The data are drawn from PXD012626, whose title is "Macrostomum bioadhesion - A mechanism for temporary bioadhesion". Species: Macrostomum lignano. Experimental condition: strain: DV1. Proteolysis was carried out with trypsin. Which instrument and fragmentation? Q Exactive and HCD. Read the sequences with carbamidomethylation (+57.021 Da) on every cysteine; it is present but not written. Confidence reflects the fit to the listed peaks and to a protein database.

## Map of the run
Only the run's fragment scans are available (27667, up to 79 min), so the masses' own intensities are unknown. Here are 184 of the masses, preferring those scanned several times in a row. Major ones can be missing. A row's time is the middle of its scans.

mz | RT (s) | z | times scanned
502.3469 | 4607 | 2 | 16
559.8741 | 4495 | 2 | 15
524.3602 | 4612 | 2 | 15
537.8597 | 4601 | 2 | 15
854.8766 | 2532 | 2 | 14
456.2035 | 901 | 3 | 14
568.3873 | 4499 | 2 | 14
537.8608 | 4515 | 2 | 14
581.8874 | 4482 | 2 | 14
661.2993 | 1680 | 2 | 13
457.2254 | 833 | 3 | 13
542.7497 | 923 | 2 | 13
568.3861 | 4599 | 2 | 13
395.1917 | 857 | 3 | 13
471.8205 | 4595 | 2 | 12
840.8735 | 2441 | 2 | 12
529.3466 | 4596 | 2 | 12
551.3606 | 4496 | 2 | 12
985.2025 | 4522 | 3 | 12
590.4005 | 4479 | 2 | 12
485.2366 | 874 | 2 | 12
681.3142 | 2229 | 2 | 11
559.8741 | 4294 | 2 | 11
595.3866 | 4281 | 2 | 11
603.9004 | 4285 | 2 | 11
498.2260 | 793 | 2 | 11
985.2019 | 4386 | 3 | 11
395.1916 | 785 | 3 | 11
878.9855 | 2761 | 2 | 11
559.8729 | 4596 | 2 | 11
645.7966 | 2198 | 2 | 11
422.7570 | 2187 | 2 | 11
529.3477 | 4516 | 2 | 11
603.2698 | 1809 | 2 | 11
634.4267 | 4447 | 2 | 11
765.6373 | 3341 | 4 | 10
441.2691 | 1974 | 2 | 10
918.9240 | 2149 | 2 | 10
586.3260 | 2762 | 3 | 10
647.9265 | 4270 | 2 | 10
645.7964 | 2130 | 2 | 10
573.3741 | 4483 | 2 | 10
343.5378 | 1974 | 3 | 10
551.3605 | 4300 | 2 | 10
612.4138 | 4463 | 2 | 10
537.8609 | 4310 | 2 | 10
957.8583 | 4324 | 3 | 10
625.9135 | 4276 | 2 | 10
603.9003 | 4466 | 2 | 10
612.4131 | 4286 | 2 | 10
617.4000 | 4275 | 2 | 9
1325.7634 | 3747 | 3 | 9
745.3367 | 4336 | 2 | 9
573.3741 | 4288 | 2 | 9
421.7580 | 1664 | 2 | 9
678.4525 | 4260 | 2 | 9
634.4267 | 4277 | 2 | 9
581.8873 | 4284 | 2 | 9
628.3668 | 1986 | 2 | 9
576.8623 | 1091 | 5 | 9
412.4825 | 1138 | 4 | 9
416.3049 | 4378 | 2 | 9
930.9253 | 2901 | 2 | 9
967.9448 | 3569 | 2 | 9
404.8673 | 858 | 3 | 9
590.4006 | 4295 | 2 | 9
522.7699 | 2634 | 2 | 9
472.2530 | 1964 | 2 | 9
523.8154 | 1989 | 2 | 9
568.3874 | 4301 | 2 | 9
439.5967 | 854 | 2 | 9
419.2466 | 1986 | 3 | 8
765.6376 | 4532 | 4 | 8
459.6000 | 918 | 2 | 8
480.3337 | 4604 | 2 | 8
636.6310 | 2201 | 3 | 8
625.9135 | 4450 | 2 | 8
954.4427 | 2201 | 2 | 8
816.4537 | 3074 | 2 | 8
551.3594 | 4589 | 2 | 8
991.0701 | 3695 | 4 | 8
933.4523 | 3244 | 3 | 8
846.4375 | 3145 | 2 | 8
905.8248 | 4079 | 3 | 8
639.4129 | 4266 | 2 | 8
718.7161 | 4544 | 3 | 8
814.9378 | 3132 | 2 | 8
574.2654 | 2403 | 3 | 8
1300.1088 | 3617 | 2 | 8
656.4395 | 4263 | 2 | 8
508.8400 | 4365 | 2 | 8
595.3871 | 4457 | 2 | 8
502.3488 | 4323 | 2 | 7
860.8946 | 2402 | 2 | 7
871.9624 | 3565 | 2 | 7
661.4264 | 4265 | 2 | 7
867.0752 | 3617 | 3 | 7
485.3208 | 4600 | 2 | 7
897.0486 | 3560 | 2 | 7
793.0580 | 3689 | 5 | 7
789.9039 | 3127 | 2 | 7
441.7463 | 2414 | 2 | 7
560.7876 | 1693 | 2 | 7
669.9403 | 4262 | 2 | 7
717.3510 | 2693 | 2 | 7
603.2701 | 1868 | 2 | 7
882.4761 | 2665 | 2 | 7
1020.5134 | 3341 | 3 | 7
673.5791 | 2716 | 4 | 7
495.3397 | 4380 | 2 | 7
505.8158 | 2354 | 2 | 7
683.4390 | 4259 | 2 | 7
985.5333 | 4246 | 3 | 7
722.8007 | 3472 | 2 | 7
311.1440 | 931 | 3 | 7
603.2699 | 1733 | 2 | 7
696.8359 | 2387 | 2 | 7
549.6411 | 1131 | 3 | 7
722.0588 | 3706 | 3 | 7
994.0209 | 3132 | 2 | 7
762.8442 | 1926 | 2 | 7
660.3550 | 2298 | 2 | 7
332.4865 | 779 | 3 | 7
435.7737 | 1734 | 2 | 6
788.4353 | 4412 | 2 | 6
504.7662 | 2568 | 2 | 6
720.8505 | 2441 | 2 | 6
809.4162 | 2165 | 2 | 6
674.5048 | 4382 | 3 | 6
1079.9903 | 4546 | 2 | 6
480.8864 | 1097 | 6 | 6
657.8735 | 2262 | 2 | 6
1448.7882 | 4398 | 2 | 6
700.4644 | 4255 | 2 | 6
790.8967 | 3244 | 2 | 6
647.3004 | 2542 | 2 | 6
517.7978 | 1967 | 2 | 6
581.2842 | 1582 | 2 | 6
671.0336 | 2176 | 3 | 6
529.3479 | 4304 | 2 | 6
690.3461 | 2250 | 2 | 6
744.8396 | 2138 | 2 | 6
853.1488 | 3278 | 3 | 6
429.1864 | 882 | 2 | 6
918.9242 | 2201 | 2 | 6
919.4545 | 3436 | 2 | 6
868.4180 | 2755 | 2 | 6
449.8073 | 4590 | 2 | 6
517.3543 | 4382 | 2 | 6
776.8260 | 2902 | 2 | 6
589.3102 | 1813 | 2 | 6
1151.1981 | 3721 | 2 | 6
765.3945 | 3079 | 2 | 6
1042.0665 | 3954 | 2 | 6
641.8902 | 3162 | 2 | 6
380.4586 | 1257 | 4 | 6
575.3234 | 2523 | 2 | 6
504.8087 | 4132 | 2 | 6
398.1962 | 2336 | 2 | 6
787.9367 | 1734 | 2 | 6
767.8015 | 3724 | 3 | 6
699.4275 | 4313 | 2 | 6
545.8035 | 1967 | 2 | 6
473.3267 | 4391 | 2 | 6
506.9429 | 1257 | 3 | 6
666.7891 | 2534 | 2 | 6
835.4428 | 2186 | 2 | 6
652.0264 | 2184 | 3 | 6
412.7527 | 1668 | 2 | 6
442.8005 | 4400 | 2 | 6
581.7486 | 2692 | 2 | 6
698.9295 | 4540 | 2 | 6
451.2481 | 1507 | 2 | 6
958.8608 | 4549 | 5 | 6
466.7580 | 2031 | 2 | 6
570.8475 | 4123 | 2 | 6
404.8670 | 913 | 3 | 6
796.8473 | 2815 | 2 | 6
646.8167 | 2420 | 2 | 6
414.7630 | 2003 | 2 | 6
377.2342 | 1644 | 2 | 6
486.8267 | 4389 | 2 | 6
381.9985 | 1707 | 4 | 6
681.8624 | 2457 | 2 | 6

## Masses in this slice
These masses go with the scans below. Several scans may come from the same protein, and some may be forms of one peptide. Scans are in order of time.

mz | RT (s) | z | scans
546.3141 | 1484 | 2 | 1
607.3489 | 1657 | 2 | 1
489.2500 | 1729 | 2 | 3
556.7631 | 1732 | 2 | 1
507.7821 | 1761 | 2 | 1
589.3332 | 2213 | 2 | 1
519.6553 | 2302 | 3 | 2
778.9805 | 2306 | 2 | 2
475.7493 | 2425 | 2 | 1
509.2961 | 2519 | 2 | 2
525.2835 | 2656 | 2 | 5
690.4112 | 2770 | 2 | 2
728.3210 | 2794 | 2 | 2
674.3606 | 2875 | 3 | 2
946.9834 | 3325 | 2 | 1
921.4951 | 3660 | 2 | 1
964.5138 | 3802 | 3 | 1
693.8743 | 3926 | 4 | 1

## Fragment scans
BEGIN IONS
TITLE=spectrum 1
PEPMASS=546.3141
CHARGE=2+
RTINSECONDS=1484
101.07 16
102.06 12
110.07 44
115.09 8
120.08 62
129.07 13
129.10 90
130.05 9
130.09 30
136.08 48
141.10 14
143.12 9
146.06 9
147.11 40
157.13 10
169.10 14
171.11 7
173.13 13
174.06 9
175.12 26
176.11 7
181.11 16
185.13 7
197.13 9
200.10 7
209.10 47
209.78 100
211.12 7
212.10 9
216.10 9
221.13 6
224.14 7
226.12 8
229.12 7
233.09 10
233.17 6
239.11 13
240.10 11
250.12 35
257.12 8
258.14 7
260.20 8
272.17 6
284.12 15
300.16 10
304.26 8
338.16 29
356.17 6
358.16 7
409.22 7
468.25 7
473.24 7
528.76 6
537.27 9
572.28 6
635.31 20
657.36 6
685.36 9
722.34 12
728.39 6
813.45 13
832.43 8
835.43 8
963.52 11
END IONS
Peak assignments:
147.11	y_1
260.20	y_2
963.52	y_9
572.28	b_6
685.36	b_7
832.43	b_8
129.10	y_1-H2O
130.09	y_1-NH3
657.36	a_7
101.07	immonium Q
120.08	immonium F
Proposed peptide: KSGQGNIFIK
Probability: 0.80
Close rivals: -
From: Polyadenylate-binding protein (A0A1I8J6W4), if the peptide is right

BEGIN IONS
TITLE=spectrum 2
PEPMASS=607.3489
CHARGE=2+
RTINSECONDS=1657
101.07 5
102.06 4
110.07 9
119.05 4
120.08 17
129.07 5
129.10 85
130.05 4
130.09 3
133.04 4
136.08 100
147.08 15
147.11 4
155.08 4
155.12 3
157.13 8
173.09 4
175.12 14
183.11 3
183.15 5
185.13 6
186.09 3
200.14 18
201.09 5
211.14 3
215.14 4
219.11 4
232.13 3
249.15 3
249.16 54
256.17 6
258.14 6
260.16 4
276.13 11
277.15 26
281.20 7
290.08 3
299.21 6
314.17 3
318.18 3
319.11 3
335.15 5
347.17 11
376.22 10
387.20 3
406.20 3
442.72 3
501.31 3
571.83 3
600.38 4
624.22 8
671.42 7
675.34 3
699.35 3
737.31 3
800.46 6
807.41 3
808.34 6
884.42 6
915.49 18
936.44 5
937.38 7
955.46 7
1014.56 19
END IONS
Peak assignments:
175.12	y_1
501.31	y_4
600.38	y_5
671.42	y_6
800.46	y_7
915.49	y_8
1014.56	y_9
571.83	y_10²⁺
200.14	b_2
299.21	b_3
183.11	b_2-NH3
281.20	b_3-H2O
102.06	immonium E
Proposed peptide: AKVDEAVNVLR
Probability: 0.99
Close rivals: -
From: Polyadenylate-binding protein (A0A1I8J6W4)
Looks chimeric with: YLECSALTQK, charge 2, m/z 606.80; its peaks: y_1 147.11, b_2 277.15, y_3 376.22, b_3 406.20, y_7 807.41, y_8 936.44

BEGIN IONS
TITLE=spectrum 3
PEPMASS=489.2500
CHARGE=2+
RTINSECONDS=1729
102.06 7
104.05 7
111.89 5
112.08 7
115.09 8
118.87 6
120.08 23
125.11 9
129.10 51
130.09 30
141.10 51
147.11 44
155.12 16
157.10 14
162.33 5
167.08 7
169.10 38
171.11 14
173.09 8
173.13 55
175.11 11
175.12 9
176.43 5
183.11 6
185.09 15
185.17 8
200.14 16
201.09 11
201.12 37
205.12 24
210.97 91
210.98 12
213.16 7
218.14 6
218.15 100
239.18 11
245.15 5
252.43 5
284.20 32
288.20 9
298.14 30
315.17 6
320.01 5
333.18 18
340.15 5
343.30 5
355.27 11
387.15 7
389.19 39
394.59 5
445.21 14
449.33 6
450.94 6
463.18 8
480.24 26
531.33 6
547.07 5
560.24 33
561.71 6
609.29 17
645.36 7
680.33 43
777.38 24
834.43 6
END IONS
Peak assignments:
147.11	y_1
218.15	y_2
333.18	y_3
480.24	y_4
609.29	y_5
680.33	y_6
777.38	y_7
389.19	y_7²⁺
201.12	b_2
129.10	y_1-H2O
130.09	y_1-NH3
200.14	y_2-H2O
315.17	y_3-H2O
183.11	b_2-H2O
173.13	a_2
141.10	int. PA-CO
157.10	int. SP-CO
167.08	int. SP-H2O
169.10	int. PA
173.09	int. AE-CO
185.09	int. SP
201.09	int. AE
298.14	int. PAE
445.21	int. PAEF
463.18	int. AEFD
560.24	int. PAEFD
102.06	immonium E
120.08	immonium F
Proposed peptide: LSPAEFDAK
Probability: 0.99
Close rivals: -
From: Serine hydroxymethyltransferase (A0A1I8GMN5)

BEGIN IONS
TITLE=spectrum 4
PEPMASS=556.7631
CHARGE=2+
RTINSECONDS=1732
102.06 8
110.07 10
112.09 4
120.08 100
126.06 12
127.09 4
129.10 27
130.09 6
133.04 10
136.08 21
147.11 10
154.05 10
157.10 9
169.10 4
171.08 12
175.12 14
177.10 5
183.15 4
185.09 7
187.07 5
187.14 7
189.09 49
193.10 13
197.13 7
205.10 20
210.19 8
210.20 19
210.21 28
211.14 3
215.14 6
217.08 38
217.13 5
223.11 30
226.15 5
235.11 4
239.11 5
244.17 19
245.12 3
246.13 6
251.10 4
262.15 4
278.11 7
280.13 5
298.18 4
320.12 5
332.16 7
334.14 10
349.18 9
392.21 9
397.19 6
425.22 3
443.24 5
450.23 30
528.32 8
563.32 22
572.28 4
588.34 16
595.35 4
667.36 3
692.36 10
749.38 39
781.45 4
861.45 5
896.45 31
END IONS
Peak assignments:
175.12	y_1
262.15	y_2
349.18	y_3
450.23	y_4
563.32	y_5
692.36	y_6
749.38	y_7
896.45	y_8
217.08	b_2
245.12	y_2-NH3
332.16	y_3-NH3
189.09	a_2
177.10	int. FG-CO
187.07	int. GE
187.14	int. IT-CO
197.13	int. IT-H2O
205.10	int. FG
215.14	int. IT
334.14	int. EFG
102.06	immonium E
112.09	immonium R-NH3
120.08	immonium F
Proposed peptide: SEFGEITSSR
Probability: 0.99
Close rivals: -
From: Polyadenylate-binding protein (A0A1I8J6W4)

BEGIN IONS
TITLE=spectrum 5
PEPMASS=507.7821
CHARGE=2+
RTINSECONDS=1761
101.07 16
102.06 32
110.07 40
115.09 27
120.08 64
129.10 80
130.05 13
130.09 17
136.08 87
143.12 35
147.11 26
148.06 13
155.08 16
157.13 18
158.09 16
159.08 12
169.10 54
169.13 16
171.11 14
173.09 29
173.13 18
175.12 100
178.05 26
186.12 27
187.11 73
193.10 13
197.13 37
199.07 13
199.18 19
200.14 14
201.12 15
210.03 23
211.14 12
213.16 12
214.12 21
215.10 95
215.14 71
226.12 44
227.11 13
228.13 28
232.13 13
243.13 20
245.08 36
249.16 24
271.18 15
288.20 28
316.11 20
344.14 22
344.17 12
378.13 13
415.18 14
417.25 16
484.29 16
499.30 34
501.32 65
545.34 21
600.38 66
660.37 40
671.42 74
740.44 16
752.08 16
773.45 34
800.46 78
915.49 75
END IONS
Relative to scan 2, the neutral mass is about 199.13 Da lighter. The peaks in common include scan 2's y_1, y_4, y_5, y_6, y_7 and y_8.
Peak assignments:
175.12	y_1
288.20	y_2
501.32	y_4
600.38	y_5
671.42	y_6
800.46	y_7
915.49	y_8
215.10	b_2
344.14	b_3
415.18	b_4
158.09	y_1-NH3
271.18	y_2-NH3
484.29	y_4-NH3
187.11	a_2
316.11	int. DEA
102.06	immonium E
Proposed peptide: VDEAVNVLR
Probability: 0.99
Close rivals: -
From: Polyadenylate-binding protein (A0A1I8J6W4)

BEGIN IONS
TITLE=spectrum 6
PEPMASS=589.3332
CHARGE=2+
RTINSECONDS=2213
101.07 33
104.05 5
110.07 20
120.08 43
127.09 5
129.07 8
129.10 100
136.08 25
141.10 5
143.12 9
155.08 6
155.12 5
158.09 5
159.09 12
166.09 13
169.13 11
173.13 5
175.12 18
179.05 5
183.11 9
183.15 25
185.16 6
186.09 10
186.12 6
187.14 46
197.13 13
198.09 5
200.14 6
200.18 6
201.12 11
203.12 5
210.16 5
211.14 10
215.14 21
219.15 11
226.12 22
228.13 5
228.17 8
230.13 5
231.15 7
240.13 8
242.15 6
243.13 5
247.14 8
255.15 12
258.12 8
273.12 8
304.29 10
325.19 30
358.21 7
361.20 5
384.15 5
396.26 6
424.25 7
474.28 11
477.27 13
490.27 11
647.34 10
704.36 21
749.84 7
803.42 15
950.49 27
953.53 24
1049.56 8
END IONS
Peak assignments:
175.12	y_1
647.34	y_5
704.36	y_6
803.42	y_7
950.49	y_8
1049.56	y_9
228.17	b_2
158.09	y_1-NH3
255.15	y_2-NH3
210.16	b_2-H2O
211.14	b_2-NH3
358.21	b_3-NH3
200.18	a_2
104.05	immonium M
120.08	immonium F
Proposed peptide: KVFVGPFMPR
Probability: 0.99
Close rivals: -
From: Polyadenylate-binding protein (A0A1I8J6W4)

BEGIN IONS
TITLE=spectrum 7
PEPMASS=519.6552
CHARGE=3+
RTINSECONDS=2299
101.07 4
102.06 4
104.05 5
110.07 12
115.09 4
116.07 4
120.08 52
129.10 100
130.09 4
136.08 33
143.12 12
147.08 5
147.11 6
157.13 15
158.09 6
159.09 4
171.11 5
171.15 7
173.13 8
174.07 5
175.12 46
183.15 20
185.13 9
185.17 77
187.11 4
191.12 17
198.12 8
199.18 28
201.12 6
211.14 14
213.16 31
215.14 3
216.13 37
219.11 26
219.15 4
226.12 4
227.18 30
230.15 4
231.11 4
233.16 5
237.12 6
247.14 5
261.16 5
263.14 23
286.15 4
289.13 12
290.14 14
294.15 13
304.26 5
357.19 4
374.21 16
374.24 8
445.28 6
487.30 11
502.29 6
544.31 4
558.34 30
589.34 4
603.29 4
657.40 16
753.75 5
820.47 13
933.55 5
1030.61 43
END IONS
Peak assignments:
175.12	y_1
374.21	y_3
487.30	y_4
558.34	y_5
657.40	y_6
820.47	y_7
933.55	y_8
1030.61	y_9
213.16	b_2
158.09	y_1-NH3
286.15	y_2-NH3
357.19	y_3-NH3
185.17	a_2
544.31	int. PLYVA
101.07	immonium Q
136.08	immonium Y
Proposed peptide: IVVSKPLYVALAQR
Probability: 0.99
Close rivals: -
From: Polyadenylate-binding protein (A0A1I8J6W4)

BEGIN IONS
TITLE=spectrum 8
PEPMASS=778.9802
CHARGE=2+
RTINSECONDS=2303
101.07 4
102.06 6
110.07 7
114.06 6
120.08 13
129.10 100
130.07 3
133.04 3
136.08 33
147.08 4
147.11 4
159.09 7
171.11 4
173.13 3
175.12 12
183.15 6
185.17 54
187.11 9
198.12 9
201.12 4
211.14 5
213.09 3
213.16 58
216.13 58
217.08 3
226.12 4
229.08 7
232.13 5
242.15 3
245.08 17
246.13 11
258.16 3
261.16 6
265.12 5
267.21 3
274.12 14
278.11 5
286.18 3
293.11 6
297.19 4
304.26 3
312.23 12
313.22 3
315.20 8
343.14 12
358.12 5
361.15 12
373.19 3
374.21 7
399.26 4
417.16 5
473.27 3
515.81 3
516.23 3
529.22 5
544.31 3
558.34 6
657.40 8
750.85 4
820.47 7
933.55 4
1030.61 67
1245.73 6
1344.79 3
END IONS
Same neutral mass as scan 7, at another charge and at about the same time. The peaks in common include that scan's b_2, y_1, y_3, y_5, y_6, y_7, y_8 and y_9.
Peak assignments:
175.12	y_1
374.21	y_3
558.34	y_5
657.40	y_6
820.47	y_7
933.55	y_8
1030.61	y_9
515.81	y_9²⁺
1245.73	y_11
1344.79	y_12
213.16	b_2
312.23	b_3
399.26	b_4
185.17	a_2
286.18	int. VVS
297.19	int. VSK-H2O
315.20	int. VSK
473.27	int. PLYV
544.31	int. PLYVA
101.07	immonium Q
136.08	immonium Y
Proposed peptide: IVVSKPLYVALAQR
Probability: 0.99
Close rivals: -
From: Polyadenylate-binding protein (A0A1I8J6W4)

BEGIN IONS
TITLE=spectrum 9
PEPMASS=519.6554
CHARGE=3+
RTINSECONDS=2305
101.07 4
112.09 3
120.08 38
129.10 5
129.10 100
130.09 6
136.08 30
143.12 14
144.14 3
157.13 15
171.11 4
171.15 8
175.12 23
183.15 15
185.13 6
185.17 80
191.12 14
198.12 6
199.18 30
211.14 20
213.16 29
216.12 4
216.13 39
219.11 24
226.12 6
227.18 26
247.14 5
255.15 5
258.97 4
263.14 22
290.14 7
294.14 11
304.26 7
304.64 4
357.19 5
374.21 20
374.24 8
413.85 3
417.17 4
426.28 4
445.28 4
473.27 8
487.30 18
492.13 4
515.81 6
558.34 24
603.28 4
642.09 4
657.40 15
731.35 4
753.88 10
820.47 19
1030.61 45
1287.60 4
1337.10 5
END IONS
Same precursor as scan 7 and at about the same time. Recurring here: that scan's b_2, y_1, y_3, y_4, y_5, y_6, y_7 and y_9.
Peak assignments:
175.12	y_1
374.21	y_3
487.30	y_4
558.34	y_5
657.40	y_6
820.47	y_7
1030.61	y_9
515.81	y_9²⁺
213.16	b_2
357.19	y_3-NH3
185.17	a_2
473.27	int. PLYV
101.07	immonium Q
112.09	immonium R-NH3
136.08	immonium Y
Proposed peptide: IVVSKPLYVALAQR
Probability: 0.99
Close rivals: -
From: Polyadenylate-binding protein (A0A1I8J6W4)

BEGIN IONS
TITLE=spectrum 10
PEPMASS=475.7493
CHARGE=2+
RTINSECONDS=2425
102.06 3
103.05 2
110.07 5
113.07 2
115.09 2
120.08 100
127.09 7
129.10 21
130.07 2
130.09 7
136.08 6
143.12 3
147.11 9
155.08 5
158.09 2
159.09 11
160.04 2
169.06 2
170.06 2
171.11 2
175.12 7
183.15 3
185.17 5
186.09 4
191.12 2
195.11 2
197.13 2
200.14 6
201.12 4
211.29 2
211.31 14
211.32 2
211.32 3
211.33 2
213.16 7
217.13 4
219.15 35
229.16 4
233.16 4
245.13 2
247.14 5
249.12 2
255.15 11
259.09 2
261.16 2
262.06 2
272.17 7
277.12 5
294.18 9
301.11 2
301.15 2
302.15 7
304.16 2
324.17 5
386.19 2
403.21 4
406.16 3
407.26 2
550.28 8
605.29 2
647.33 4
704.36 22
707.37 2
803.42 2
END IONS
Against scan 6, the neutral mass is about 227.17 Da lighter. Shared peaks include scan 6's y_1, y_5, y_6 and y_7.
Peak assignments:
175.12	y_1
272.17	y_2
403.21	y_3
550.28	y_4
647.33	y_5
324.17	y_5²⁺
704.36	y_6
803.42	y_7
247.14	b_2
304.16	b_3
158.09	y_1-NH3
255.15	y_2-NH3
386.19	y_3-NH3
219.15	a_2
127.09	int. GP-CO
155.08	int. GP
217.13	int. PF-CO
245.13	int. PF
302.15	int. GPF
120.08	immonium F
Proposed peptide: FVGPFMPR
Probability: 0.99
Close rivals: -
From: Polyadenylate-binding protein (A0A1I8J6W4)

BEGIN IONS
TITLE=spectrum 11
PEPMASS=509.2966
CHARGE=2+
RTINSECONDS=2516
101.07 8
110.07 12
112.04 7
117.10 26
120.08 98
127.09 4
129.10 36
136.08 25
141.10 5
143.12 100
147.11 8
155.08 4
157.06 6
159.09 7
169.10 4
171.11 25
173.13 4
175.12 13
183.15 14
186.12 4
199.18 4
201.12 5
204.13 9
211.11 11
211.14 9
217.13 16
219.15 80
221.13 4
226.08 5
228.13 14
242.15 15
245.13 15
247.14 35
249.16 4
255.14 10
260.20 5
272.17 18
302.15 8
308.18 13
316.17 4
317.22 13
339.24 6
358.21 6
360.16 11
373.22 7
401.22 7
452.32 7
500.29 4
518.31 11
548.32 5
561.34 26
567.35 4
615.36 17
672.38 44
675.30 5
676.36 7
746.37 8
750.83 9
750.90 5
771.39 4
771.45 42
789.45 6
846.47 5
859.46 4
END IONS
Peak assignments:
175.12	y_1
272.17	y_2
518.31	y_4
615.36	y_5
308.18	y_5²⁺
672.38	y_6
771.45	y_7
247.14	b_2
500.29	b_5
255.14	y_2-NH3
219.15	a_2
127.09	int. GP-CO
155.08	int. GP
217.13	int. PF-CO
245.13	int. PF
302.15	int. GPF
401.22	int. FVGP
120.08	immonium F
Proposed peptide: VFVGPFVPR
Probability: 0.99
Close rivals: -
From: a variant or close relative of Polyadenylate-binding protein (A0A1I8J6W4)

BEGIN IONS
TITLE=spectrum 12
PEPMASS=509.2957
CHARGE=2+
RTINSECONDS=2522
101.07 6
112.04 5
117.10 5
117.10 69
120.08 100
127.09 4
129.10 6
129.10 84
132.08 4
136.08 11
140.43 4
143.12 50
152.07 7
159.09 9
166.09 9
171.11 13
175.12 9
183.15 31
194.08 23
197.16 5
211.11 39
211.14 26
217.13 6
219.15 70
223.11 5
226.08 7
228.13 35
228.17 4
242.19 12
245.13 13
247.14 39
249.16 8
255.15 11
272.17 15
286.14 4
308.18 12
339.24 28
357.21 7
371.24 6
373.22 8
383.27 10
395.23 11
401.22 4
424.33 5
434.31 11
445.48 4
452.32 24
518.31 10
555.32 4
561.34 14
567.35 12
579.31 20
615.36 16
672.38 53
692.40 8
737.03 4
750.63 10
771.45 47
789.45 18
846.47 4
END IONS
Same precursor as scan 11 and at about the same time. Recurring here: that scan's b_2, y_1, y_2, y_4, y_5, y_5²⁺, y_6 and y_7.
Peak assignments:
175.12	y_1
272.17	y_2
371.24	y_3
518.31	y_4
615.36	y_5
308.18	y_5²⁺
672.38	y_6
771.45	y_7
247.14	b_2
255.15	y_2-NH3
219.15	a_2
401.22	int. FVGP
120.08	immonium F
Proposed peptide: VFVGPFVPR
Probability: 0.99
Close rivals: -
From: a variant or close relative of Polyadenylate-binding protein (A0A1I8J6W4)

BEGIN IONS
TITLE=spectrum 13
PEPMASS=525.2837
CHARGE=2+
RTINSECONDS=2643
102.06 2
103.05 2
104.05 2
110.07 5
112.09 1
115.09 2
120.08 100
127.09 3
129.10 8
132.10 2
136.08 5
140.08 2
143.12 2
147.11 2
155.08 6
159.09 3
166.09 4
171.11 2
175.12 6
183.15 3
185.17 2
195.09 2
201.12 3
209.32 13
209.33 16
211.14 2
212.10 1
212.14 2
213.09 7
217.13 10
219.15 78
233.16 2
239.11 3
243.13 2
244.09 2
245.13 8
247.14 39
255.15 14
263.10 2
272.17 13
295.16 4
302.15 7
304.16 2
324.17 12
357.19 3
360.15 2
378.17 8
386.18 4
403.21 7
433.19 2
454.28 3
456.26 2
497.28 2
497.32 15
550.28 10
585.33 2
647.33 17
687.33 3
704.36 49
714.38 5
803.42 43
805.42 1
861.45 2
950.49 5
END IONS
Relative to scan 10, the neutral mass is about 99.07 Da heavier. Recurring here: scan 10's y_1, y_2, y_3, y_4, y_5, y_5²⁺, y_6 and y_7.
Peak assignments:
175.12	y_1
272.17	y_2
403.21	y_3
550.28	y_4
647.33	y_5
324.17	y_5²⁺
704.36	y_6
803.42	y_7
950.49	y_8
247.14	b_2
255.15	y_2-NH3
386.18	y_3-NH3
687.33	y_6-NH3
219.15	a_2
127.09	int. GP-CO
155.08	int. GP
217.13	int. PF-CO
245.13	int. PF
302.15	int. GPF
304.16	int. FVG
433.19	int. GPFM
104.05	immonium M
112.09	immonium R-NH3
120.08	immonium F
Proposed peptide: VFVGPFMPR
Probability: 0.99
Close rivals: -
From: Polyadenylate-binding protein (A0A1I8J6W4)

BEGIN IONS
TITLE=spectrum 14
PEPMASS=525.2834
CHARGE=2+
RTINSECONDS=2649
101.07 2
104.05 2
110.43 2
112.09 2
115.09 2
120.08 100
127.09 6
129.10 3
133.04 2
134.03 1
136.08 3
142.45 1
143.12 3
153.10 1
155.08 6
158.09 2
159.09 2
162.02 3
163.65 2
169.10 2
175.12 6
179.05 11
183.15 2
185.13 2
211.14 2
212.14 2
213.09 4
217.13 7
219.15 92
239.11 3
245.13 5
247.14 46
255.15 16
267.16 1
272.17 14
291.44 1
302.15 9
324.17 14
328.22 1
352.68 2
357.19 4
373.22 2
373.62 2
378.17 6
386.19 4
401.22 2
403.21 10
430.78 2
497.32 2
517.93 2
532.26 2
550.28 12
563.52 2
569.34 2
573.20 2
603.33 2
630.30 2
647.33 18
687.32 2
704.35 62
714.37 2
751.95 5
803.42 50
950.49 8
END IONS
The same precursor as scan 13 and at about the same time. The peaks in common include scan 13's y_2, y_3, y_4, y_5, y_5²⁺, y_6, y_7 and y_8.
Peak assignments:
175.12	y_1
272.17	y_2
403.21	y_3
550.28	y_4
647.33	y_5
324.17	y_5²⁺
704.35	y_6
352.68	y_6²⁺
803.42	y_7
950.49	y_8
247.14	b_2
158.09	y_1-NH3
255.15	y_2-NH3
386.19	y_3-NH3
630.30	y_5-NH3
687.32	y_6-NH3
219.15	a_2
127.09	int. GP-CO
155.08	int. GP
217.13	int. PF-CO
245.13	int. PF
302.15	int. GPF
401.22	int. FVGP
104.05	immonium M
112.09	immonium R-NH3
120.08	immonium F
Proposed peptide: VFVGPFMPR
Probability: 0.99
Close rivals: -
From: Polyadenylate-binding protein (A0A1I8J6W4)

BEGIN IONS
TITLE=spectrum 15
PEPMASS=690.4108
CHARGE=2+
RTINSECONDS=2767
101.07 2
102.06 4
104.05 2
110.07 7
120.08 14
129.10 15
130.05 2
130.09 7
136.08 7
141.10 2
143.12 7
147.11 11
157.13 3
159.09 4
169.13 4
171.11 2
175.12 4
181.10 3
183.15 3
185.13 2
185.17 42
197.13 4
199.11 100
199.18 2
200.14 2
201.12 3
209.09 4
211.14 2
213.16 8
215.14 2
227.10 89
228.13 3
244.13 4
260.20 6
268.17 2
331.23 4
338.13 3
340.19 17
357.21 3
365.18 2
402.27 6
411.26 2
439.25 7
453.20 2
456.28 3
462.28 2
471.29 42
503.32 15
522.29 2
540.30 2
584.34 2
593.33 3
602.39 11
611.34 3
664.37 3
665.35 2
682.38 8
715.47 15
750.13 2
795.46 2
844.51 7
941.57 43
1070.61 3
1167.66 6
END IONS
Peak assignments:
147.11	y_1
260.20	y_2
331.23	y_3
402.27	y_4
503.32	y_5
602.39	y_6
715.47	y_7
844.51	y_8
941.57	y_9
471.29	y_9²⁺
1070.61	y_10
1167.66	y_11
584.34	y_11²⁺
213.16	b_2
439.25	b_4
665.35	b_6
129.10	y_1-H2O
130.09	y_1-NH3
462.28	y_9-H2O²⁺
185.17	a_2
411.26	a_4
244.13	int. TAA
340.19	int. PEL
357.21	int. TAAL
453.20	int. PEPE
540.30	int. PELVT
611.34	int. PELVTA
102.06	immonium E
Proposed peptide: LVPEPELVTAALK
Probability: 0.99
Close rivals: -
From: Serine hydroxymethyltransferase (A0A1I8GMN5)

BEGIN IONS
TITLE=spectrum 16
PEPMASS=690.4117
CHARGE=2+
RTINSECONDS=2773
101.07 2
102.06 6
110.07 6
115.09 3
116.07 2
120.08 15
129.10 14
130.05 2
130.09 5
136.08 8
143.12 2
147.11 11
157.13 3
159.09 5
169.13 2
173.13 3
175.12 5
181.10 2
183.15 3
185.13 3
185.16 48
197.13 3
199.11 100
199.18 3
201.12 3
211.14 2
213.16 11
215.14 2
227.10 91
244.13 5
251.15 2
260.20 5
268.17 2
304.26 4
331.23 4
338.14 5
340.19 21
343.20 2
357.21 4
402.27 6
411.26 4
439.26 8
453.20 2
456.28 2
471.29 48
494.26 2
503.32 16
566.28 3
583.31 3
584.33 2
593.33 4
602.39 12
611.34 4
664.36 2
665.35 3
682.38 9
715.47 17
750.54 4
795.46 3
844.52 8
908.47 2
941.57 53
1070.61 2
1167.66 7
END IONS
Same precursor as scan 15 and at about the same time. The peaks in common include that scan's y_6, y_7, y_8, y_9, y_9²⁺, y_10, y_11 and y_11²⁺.
Peak assignments:
147.11	y_1
260.20	y_2
331.23	y_3
402.27	y_4
503.32	y_5
602.39	y_6
715.47	y_7
844.52	y_8
941.57	y_9
471.29	y_9²⁺
1070.61	y_10
1167.66	y_11
584.33	y_11²⁺
213.16	b_2
439.26	b_4
665.35	b_6
129.10	y_1-H2O
130.09	y_1-NH3
185.16	a_2
411.26	a_4
157.13	int. AL-CO
169.13	int. VP-CO
173.13	int. VT-CO
185.13	int. AL
197.13	int. VP
199.11	int. PE-CO
201.12	int. VT
227.10	int. PE
244.13	int. TAA
340.19	int. PEL
343.20	int. VTAA
357.21	int. TAAL
453.20	int. PEPE
566.28	int. PEPEL
611.34	int. PELVTA
102.06	immonium E
Proposed peptide: LVPEPELVTAALK
Probability: 0.99
Close rivals: -
From: Serine hydroxymethyltransferase (A0A1I8GMN5)

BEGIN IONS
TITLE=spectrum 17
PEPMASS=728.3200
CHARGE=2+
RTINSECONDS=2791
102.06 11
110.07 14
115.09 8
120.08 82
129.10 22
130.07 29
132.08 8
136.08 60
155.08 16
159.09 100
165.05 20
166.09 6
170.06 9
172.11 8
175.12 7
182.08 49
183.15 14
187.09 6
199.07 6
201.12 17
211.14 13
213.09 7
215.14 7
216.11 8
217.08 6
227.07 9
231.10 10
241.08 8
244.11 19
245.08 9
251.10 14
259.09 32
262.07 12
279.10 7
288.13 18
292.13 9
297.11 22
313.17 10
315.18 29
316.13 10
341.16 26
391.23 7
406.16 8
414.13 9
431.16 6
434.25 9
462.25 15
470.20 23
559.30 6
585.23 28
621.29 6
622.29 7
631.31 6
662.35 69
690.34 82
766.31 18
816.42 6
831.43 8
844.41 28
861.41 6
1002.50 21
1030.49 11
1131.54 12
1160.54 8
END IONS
Peak assignments:
182.08	y_1
297.11	y_2
766.31	y_6
315.18	b_3
462.25	b_4
559.30	b_5
690.34	b_6
844.41	b_8
1030.49	b_9
279.10	y_2-H2O
434.25	a_4
662.35	a_6
816.42	a_8
1002.50	a_9
155.08	int. PG
216.11	int. GW-CO
217.08	int. ED-CO
227.07	int. ED-H2O
244.11	int. GW
245.08	int. ED
288.13	int. WE-CO
316.13	int. WE
341.16	int. PGW
431.16	int. WED
470.20	int. PGWE
585.23	int. PGWED
102.06	immonium E
120.08	immonium F
136.08	immonium Y
159.09	immonium W
Proposed peptide: ASRFPMPGWEDY
Probability: 0.99
Close rivals: -
From: Serine hydroxymethyltransferase (A0A1I8GMN5)

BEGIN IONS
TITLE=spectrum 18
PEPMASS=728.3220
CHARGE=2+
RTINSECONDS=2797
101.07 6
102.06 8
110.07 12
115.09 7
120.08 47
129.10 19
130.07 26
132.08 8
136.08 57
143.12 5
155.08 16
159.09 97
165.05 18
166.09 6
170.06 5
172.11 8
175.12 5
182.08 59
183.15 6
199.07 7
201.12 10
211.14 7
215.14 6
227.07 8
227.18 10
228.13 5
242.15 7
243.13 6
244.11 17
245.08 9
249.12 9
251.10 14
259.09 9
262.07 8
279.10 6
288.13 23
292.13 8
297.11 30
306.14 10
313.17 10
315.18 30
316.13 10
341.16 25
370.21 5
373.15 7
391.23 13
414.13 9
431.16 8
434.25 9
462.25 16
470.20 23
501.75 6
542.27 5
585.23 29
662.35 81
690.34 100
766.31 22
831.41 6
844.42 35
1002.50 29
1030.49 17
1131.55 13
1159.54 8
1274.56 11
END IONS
The same precursor as scan 17 and at about the same time. Recurring here: scan 17's b_3, b_4, b_6, b_8, b_9, y_1, y_2 and y_6.
Peak assignments:
182.08	y_1
297.11	y_2
766.31	y_6
315.18	b_3
462.25	b_4
690.34	b_6
844.42	b_8
1030.49	b_9
1159.54	b_10
1274.56	b_11
279.10	y_2-H2O
542.27	b_5-NH3
434.25	a_4
662.35	a_6
1002.50	a_9
1131.55	a_10
155.08	int. PG
227.07	int. ED-H2O
244.11	int. GW
245.08	int. ED
288.13	int. WE-CO
316.13	int. WE
341.16	int. PGW
373.15	int. GWE
431.16	int. WED
470.20	int. PGWE
585.23	int. PGWED
102.06	immonium E
120.08	immonium F
136.08	immonium Y
159.09	immonium W
Proposed peptide: ASRFPMPGWEDY
Probability: 0.99
Close rivals: -
From: Serine hydroxymethyltransferase (A0A1I8GMN5)

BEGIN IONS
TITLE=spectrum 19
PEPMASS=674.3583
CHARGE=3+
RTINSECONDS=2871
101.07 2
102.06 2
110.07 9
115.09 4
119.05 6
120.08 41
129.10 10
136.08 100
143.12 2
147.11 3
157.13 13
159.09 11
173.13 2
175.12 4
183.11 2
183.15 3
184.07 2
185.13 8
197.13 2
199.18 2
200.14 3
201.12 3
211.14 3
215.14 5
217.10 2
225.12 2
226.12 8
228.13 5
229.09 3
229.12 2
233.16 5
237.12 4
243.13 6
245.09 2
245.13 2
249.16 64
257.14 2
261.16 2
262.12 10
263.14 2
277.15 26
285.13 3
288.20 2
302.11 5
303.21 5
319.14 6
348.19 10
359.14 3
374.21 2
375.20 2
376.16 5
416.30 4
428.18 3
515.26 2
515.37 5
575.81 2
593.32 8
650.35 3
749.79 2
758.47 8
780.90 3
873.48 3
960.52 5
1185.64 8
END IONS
Peak assignments:
147.11	y_1
303.21	y_2
416.30	y_3
515.37	y_4
758.47	y_6
960.52	y_8
1185.64	y_10
593.32	y_10²⁺
650.35	y_11²⁺
780.90	y_13²⁺
277.15	b_2
348.19	b_3
129.10	y_1-H2O
200.14	y_3-NH3²⁺
249.16	a_2
157.13	int. LA-CO
185.13	int. LA
226.12	int. PQ
229.09	int. NN
233.16	int. LF-CO
261.16	int. LF
262.12	int. FN
359.14	int. DGW
375.20	int. LFN
376.16	int. FNN
428.18	int. PQSD
101.07	immonium Q
120.08	immonium F
136.08	immonium Y
159.09	immonium W
Proposed peptide: YLALFNNPQSDGWVIRK
Probability: 0.99
Close rivals: -
From: Serine hydroxymethyltransferase (A0A1I8GMN5)

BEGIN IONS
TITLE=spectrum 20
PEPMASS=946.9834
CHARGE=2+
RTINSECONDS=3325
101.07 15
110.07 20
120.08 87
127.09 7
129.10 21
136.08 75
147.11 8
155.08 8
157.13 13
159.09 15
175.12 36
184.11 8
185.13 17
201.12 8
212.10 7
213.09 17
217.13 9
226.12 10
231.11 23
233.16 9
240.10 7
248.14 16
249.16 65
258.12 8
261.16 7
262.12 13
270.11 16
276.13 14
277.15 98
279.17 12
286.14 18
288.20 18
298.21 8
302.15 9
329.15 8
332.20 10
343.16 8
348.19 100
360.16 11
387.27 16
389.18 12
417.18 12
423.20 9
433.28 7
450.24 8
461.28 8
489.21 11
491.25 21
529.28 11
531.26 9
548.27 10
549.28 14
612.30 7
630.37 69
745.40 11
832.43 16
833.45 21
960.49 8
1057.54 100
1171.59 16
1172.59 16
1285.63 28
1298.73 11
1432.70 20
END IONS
Relative to scan 19, the neutral mass is about 128.10 Da lighter. Recurring here: scan 19's b_2 and b_3. Moved by the same mass: scan 19's y_2 to 175.12 (y_1 here), y_3 to 288.20 (y_2 here), y_4 to 387.27 (y_3 here), y_6 to 630.37 (y_5 here), y_8 to 832.43 (y_7 here).
Peak assignments:
175.12	y_1
288.20	y_2
387.27	y_3
630.37	y_5
745.40	y_6
832.43	y_7
960.49	y_8
1057.54	y_9
529.28	y_9²⁺
1171.59	y_10
1285.63	y_11
1432.70	y_12
277.15	b_2
348.19	b_3
461.28	b_4
249.16	a_2
433.28	a_4
157.13	int. LA-CO
184.11	int. NP-CO
185.13	int. LA
212.10	int. NP
226.12	int. PQ
233.16	int. LF-CO
261.16	int. LF
262.12	int. FN
298.21	int. LAL
332.20	int. ALF
101.07	immonium Q
120.08	immonium F
136.08	immonium Y
159.09	immonium W
1172.59	y_10 13C
Proposed peptide: YLALFNNPQSDGWVIR
Probability: 0.99
Close rivals: -
From: Serine hydroxymethyltransferase (A0A1I8GMN5)

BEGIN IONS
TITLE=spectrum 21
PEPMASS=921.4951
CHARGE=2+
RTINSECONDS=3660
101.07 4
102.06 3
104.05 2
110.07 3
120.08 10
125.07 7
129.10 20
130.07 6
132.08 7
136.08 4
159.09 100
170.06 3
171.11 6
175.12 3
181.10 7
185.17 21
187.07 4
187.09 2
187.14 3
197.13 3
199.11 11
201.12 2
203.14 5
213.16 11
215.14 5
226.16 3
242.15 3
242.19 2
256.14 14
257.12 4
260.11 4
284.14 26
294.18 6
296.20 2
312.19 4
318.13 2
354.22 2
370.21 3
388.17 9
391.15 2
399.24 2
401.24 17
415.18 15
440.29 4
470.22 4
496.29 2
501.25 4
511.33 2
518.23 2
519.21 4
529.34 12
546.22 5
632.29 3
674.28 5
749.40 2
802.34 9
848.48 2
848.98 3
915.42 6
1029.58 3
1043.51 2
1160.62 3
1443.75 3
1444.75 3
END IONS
Peak assignments:
203.14	y_2
401.24	y_4
529.34	y_5
1029.58	y_9
1160.62	y_10
1443.75	y_12
213.16	b_2
399.24	b_3
496.29	b_4
511.33	y_5-H2O
185.17	a_2
171.11	int. PT-CO
181.10	int. PT-H2O
187.14	int. TL-CO
197.13	int. TL-H2O
199.11	int. PT
215.14	int. TL
226.16	int. KP
242.15	int. QI
242.19	int. IK
256.14	int. WP-CO
257.12	int. QQ
260.11	int. MQ
284.14	int. WP
294.18	int. PTL-H2O
312.19	int. PTL
318.13	int. WM
370.21	int. QQI
388.17	int. MQQ
391.15	int. MMQ
415.18	int. PWM
440.29	int. IKPT
470.22	int. WPW
501.25	int. MQQI
519.21	int. MMQQ
546.22	int. PWMM
674.28	int. PWMMQ
802.34	int. PWMMQQ
101.07	immonium Q
104.05	immonium M
159.09	immonium W
1444.75	y_12 13C
Proposed peptide: VIWPWMMQQIKPTLA
Probability: 0.99
Close rivals: -
From: Serine hydroxymethyltransferase (A0A1I8GMN5)

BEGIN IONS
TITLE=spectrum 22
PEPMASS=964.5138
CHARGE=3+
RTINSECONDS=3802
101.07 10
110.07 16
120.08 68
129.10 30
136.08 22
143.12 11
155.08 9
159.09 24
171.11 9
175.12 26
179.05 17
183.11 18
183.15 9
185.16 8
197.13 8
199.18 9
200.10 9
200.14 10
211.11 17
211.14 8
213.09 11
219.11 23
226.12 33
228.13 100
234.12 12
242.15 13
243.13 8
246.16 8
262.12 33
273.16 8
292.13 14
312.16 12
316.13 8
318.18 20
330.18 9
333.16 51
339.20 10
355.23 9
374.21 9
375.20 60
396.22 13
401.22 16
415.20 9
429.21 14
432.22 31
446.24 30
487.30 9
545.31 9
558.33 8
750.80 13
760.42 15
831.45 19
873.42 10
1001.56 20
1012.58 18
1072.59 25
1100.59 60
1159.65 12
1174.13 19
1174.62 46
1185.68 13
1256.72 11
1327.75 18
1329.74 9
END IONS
Peak assignments:
175.12	y_1
246.16	y_2
374.21	y_3
487.30	y_4
558.33	y_5
760.42	y_7
831.45	y_8
1001.56	y_10
1072.59	y_11
1185.68	y_12
1256.72	y_13
1327.75	y_14
1100.59	y_23²⁺
1174.13	y_24²⁺
228.13	b_2
375.20	b_3
446.24	b_4
545.31	b_5
211.11	b_2-NH3
429.21	b_4-NH3
200.14	a_2
143.12	int. AV-CO
155.08	int. PG
171.11	int. AV
200.10	int. QA
219.11	int. FA
234.12	int. NF-CO
242.15	int. LQ
262.12	int. NF
318.18	int. FAV
333.16	int. NFA
355.23	int. IAGI
396.22	int. PGLQ
401.22	int. VFPG
432.22	int. NFAV
101.07	immonium Q
110.07	immonium H
120.08	immonium F
1174.62	y_24²⁺ 13C
Proposed peptide: INFAVFPGLQGGPHEAAIAGIAAMALQAR
Probability: 0.99
Close rivals: -
From: Serine hydroxymethyltransferase (A0A1I8GMN5)

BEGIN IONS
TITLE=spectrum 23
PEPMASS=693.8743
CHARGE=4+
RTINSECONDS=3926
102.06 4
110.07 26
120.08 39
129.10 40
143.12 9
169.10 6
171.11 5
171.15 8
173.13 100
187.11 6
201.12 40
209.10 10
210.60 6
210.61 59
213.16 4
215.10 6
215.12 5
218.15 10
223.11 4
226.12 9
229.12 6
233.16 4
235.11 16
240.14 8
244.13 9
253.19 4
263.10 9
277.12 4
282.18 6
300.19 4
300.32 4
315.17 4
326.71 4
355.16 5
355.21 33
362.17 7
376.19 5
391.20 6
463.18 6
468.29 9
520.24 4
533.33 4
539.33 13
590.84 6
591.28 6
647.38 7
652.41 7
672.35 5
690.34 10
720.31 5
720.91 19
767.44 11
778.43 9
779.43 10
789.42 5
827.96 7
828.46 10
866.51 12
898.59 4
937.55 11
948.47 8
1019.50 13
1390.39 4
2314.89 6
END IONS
Peak assignments:
218.15	y_2
355.21	y_3
468.29	y_4
539.33	y_5
652.41	y_6
326.71	y_6²⁺
767.44	y_7
866.51	y_8
937.55	y_9
533.33	y_10²⁺
590.84	y_11²⁺
647.38	y_12²⁺
720.91	y_13²⁺
778.43	y_14²⁺
827.96	y_15²⁺
201.12	b_2
300.19	b_3
672.35	b_6
948.47	b_8
1019.50	b_9
129.10	y_1-H2O
282.18	b_3-H2O
173.13	a_2
143.12	int. AV-CO
171.11	int. AV
187.11	int. VD-CO
209.10	int. HA
213.16	int. LV
215.10	int. VD
229.12	int. VE
235.11	int. DF-CO
244.13	int. KD
263.10	int. DF
277.12	int. FE
315.17	int. DKA
362.17	int. VDF
376.19	int. DFI
391.20	int. KDF
463.18	int. DFEA
520.24	int. EKDF
102.06	immonium E
110.07	immonium H
120.08	immonium F
828.46	y_15²⁺ 13C
Proposed peptide: SLVEKDFEAVVDFIDKAVDIAIHAK
Probability: 0.99
Close rivals: -
From: Serine hydroxymethyltransferase (A0A1I8GMN5)

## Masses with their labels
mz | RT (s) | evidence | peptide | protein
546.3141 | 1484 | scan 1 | KSGQGNIFIK (uncertain) | Polyadenylate-binding protein (A0A1I8J6W4), if the peptide is right
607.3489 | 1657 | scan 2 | AKVDEAVNVLR | Polyadenylate-binding protein (A0A1I8J6W4)
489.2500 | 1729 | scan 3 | LSPAEFDAK | Serine hydroxymethyltransferase (A0A1I8GMN5)
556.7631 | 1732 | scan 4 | SEFGEITSSR | Polyadenylate-binding protein (A0A1I8J6W4)
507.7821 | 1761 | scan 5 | VDEAVNVLR | Polyadenylate-binding protein (A0A1I8J6W4)
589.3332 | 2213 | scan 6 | KVFVGPFMPR | Polyadenylate-binding protein (A0A1I8J6W4)
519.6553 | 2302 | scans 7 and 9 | IVVSKPLYVALAQR | Polyadenylate-binding protein (A0A1I8J6W4)
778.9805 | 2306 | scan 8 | IVVSKPLYVALAQR | Polyadenylate-binding protein (A0A1I8J6W4)
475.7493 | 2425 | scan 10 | FVGPFMPR | Polyadenylate-binding protein (A0A1I8J6W4)
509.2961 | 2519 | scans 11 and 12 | VFVGPFVPR | a variant or close relative of Polyadenylate-binding protein (A0A1I8J6W4)
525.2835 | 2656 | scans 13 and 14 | VFVGPFMPR | Polyadenylate-binding protein (A0A1I8J6W4)
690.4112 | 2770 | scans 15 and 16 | LVPEPELVTAALK | Serine hydroxymethyltransferase (A0A1I8GMN5)
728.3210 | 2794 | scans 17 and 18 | ASRFPMPGWEDY | Serine hydroxymethyltransferase (A0A1I8GMN5)
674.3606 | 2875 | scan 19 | YLALFNNPQSDGWVIRK | Serine hydroxymethyltransferase (A0A1I8GMN5)
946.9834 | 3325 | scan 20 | YLALFNNPQSDGWVIR | Serine hydroxymethyltransferase (A0A1I8GMN5)
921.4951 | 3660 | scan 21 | VIWPWMMQQIKPTLA | Serine hydroxymethyltransferase (A0A1I8GMN5)
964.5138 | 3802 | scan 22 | INFAVFPGLQGGPHEAAIAGIAAMALQAR | Serine hydroxymethyltransferase (A0A1I8GMN5)
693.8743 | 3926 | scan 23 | SLVEKDFEAVVDFIDKAVDIAIHAK | Serine hydroxymethyltransferase (A0A1I8GMN5)

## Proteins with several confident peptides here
- Scans 2, 4, 5, 6, 7, 8, 9, 10, 11, 12, 13 and 14: 8 peptides of Polyadenylate-binding protein (A0A1I8J6W4) or of its close relatives. Scan 1 may belong here too.
- Scans 3, 15, 16, 17, 18, 19, 20, 21, 22 and 23: 8 peptides of Serine hydroxymethyltransferase (A0A1I8GMN5). These scans cover residues 39-64, 74-86, 114-128, 444-472, 564-588 and 622-633 of its 633 residues.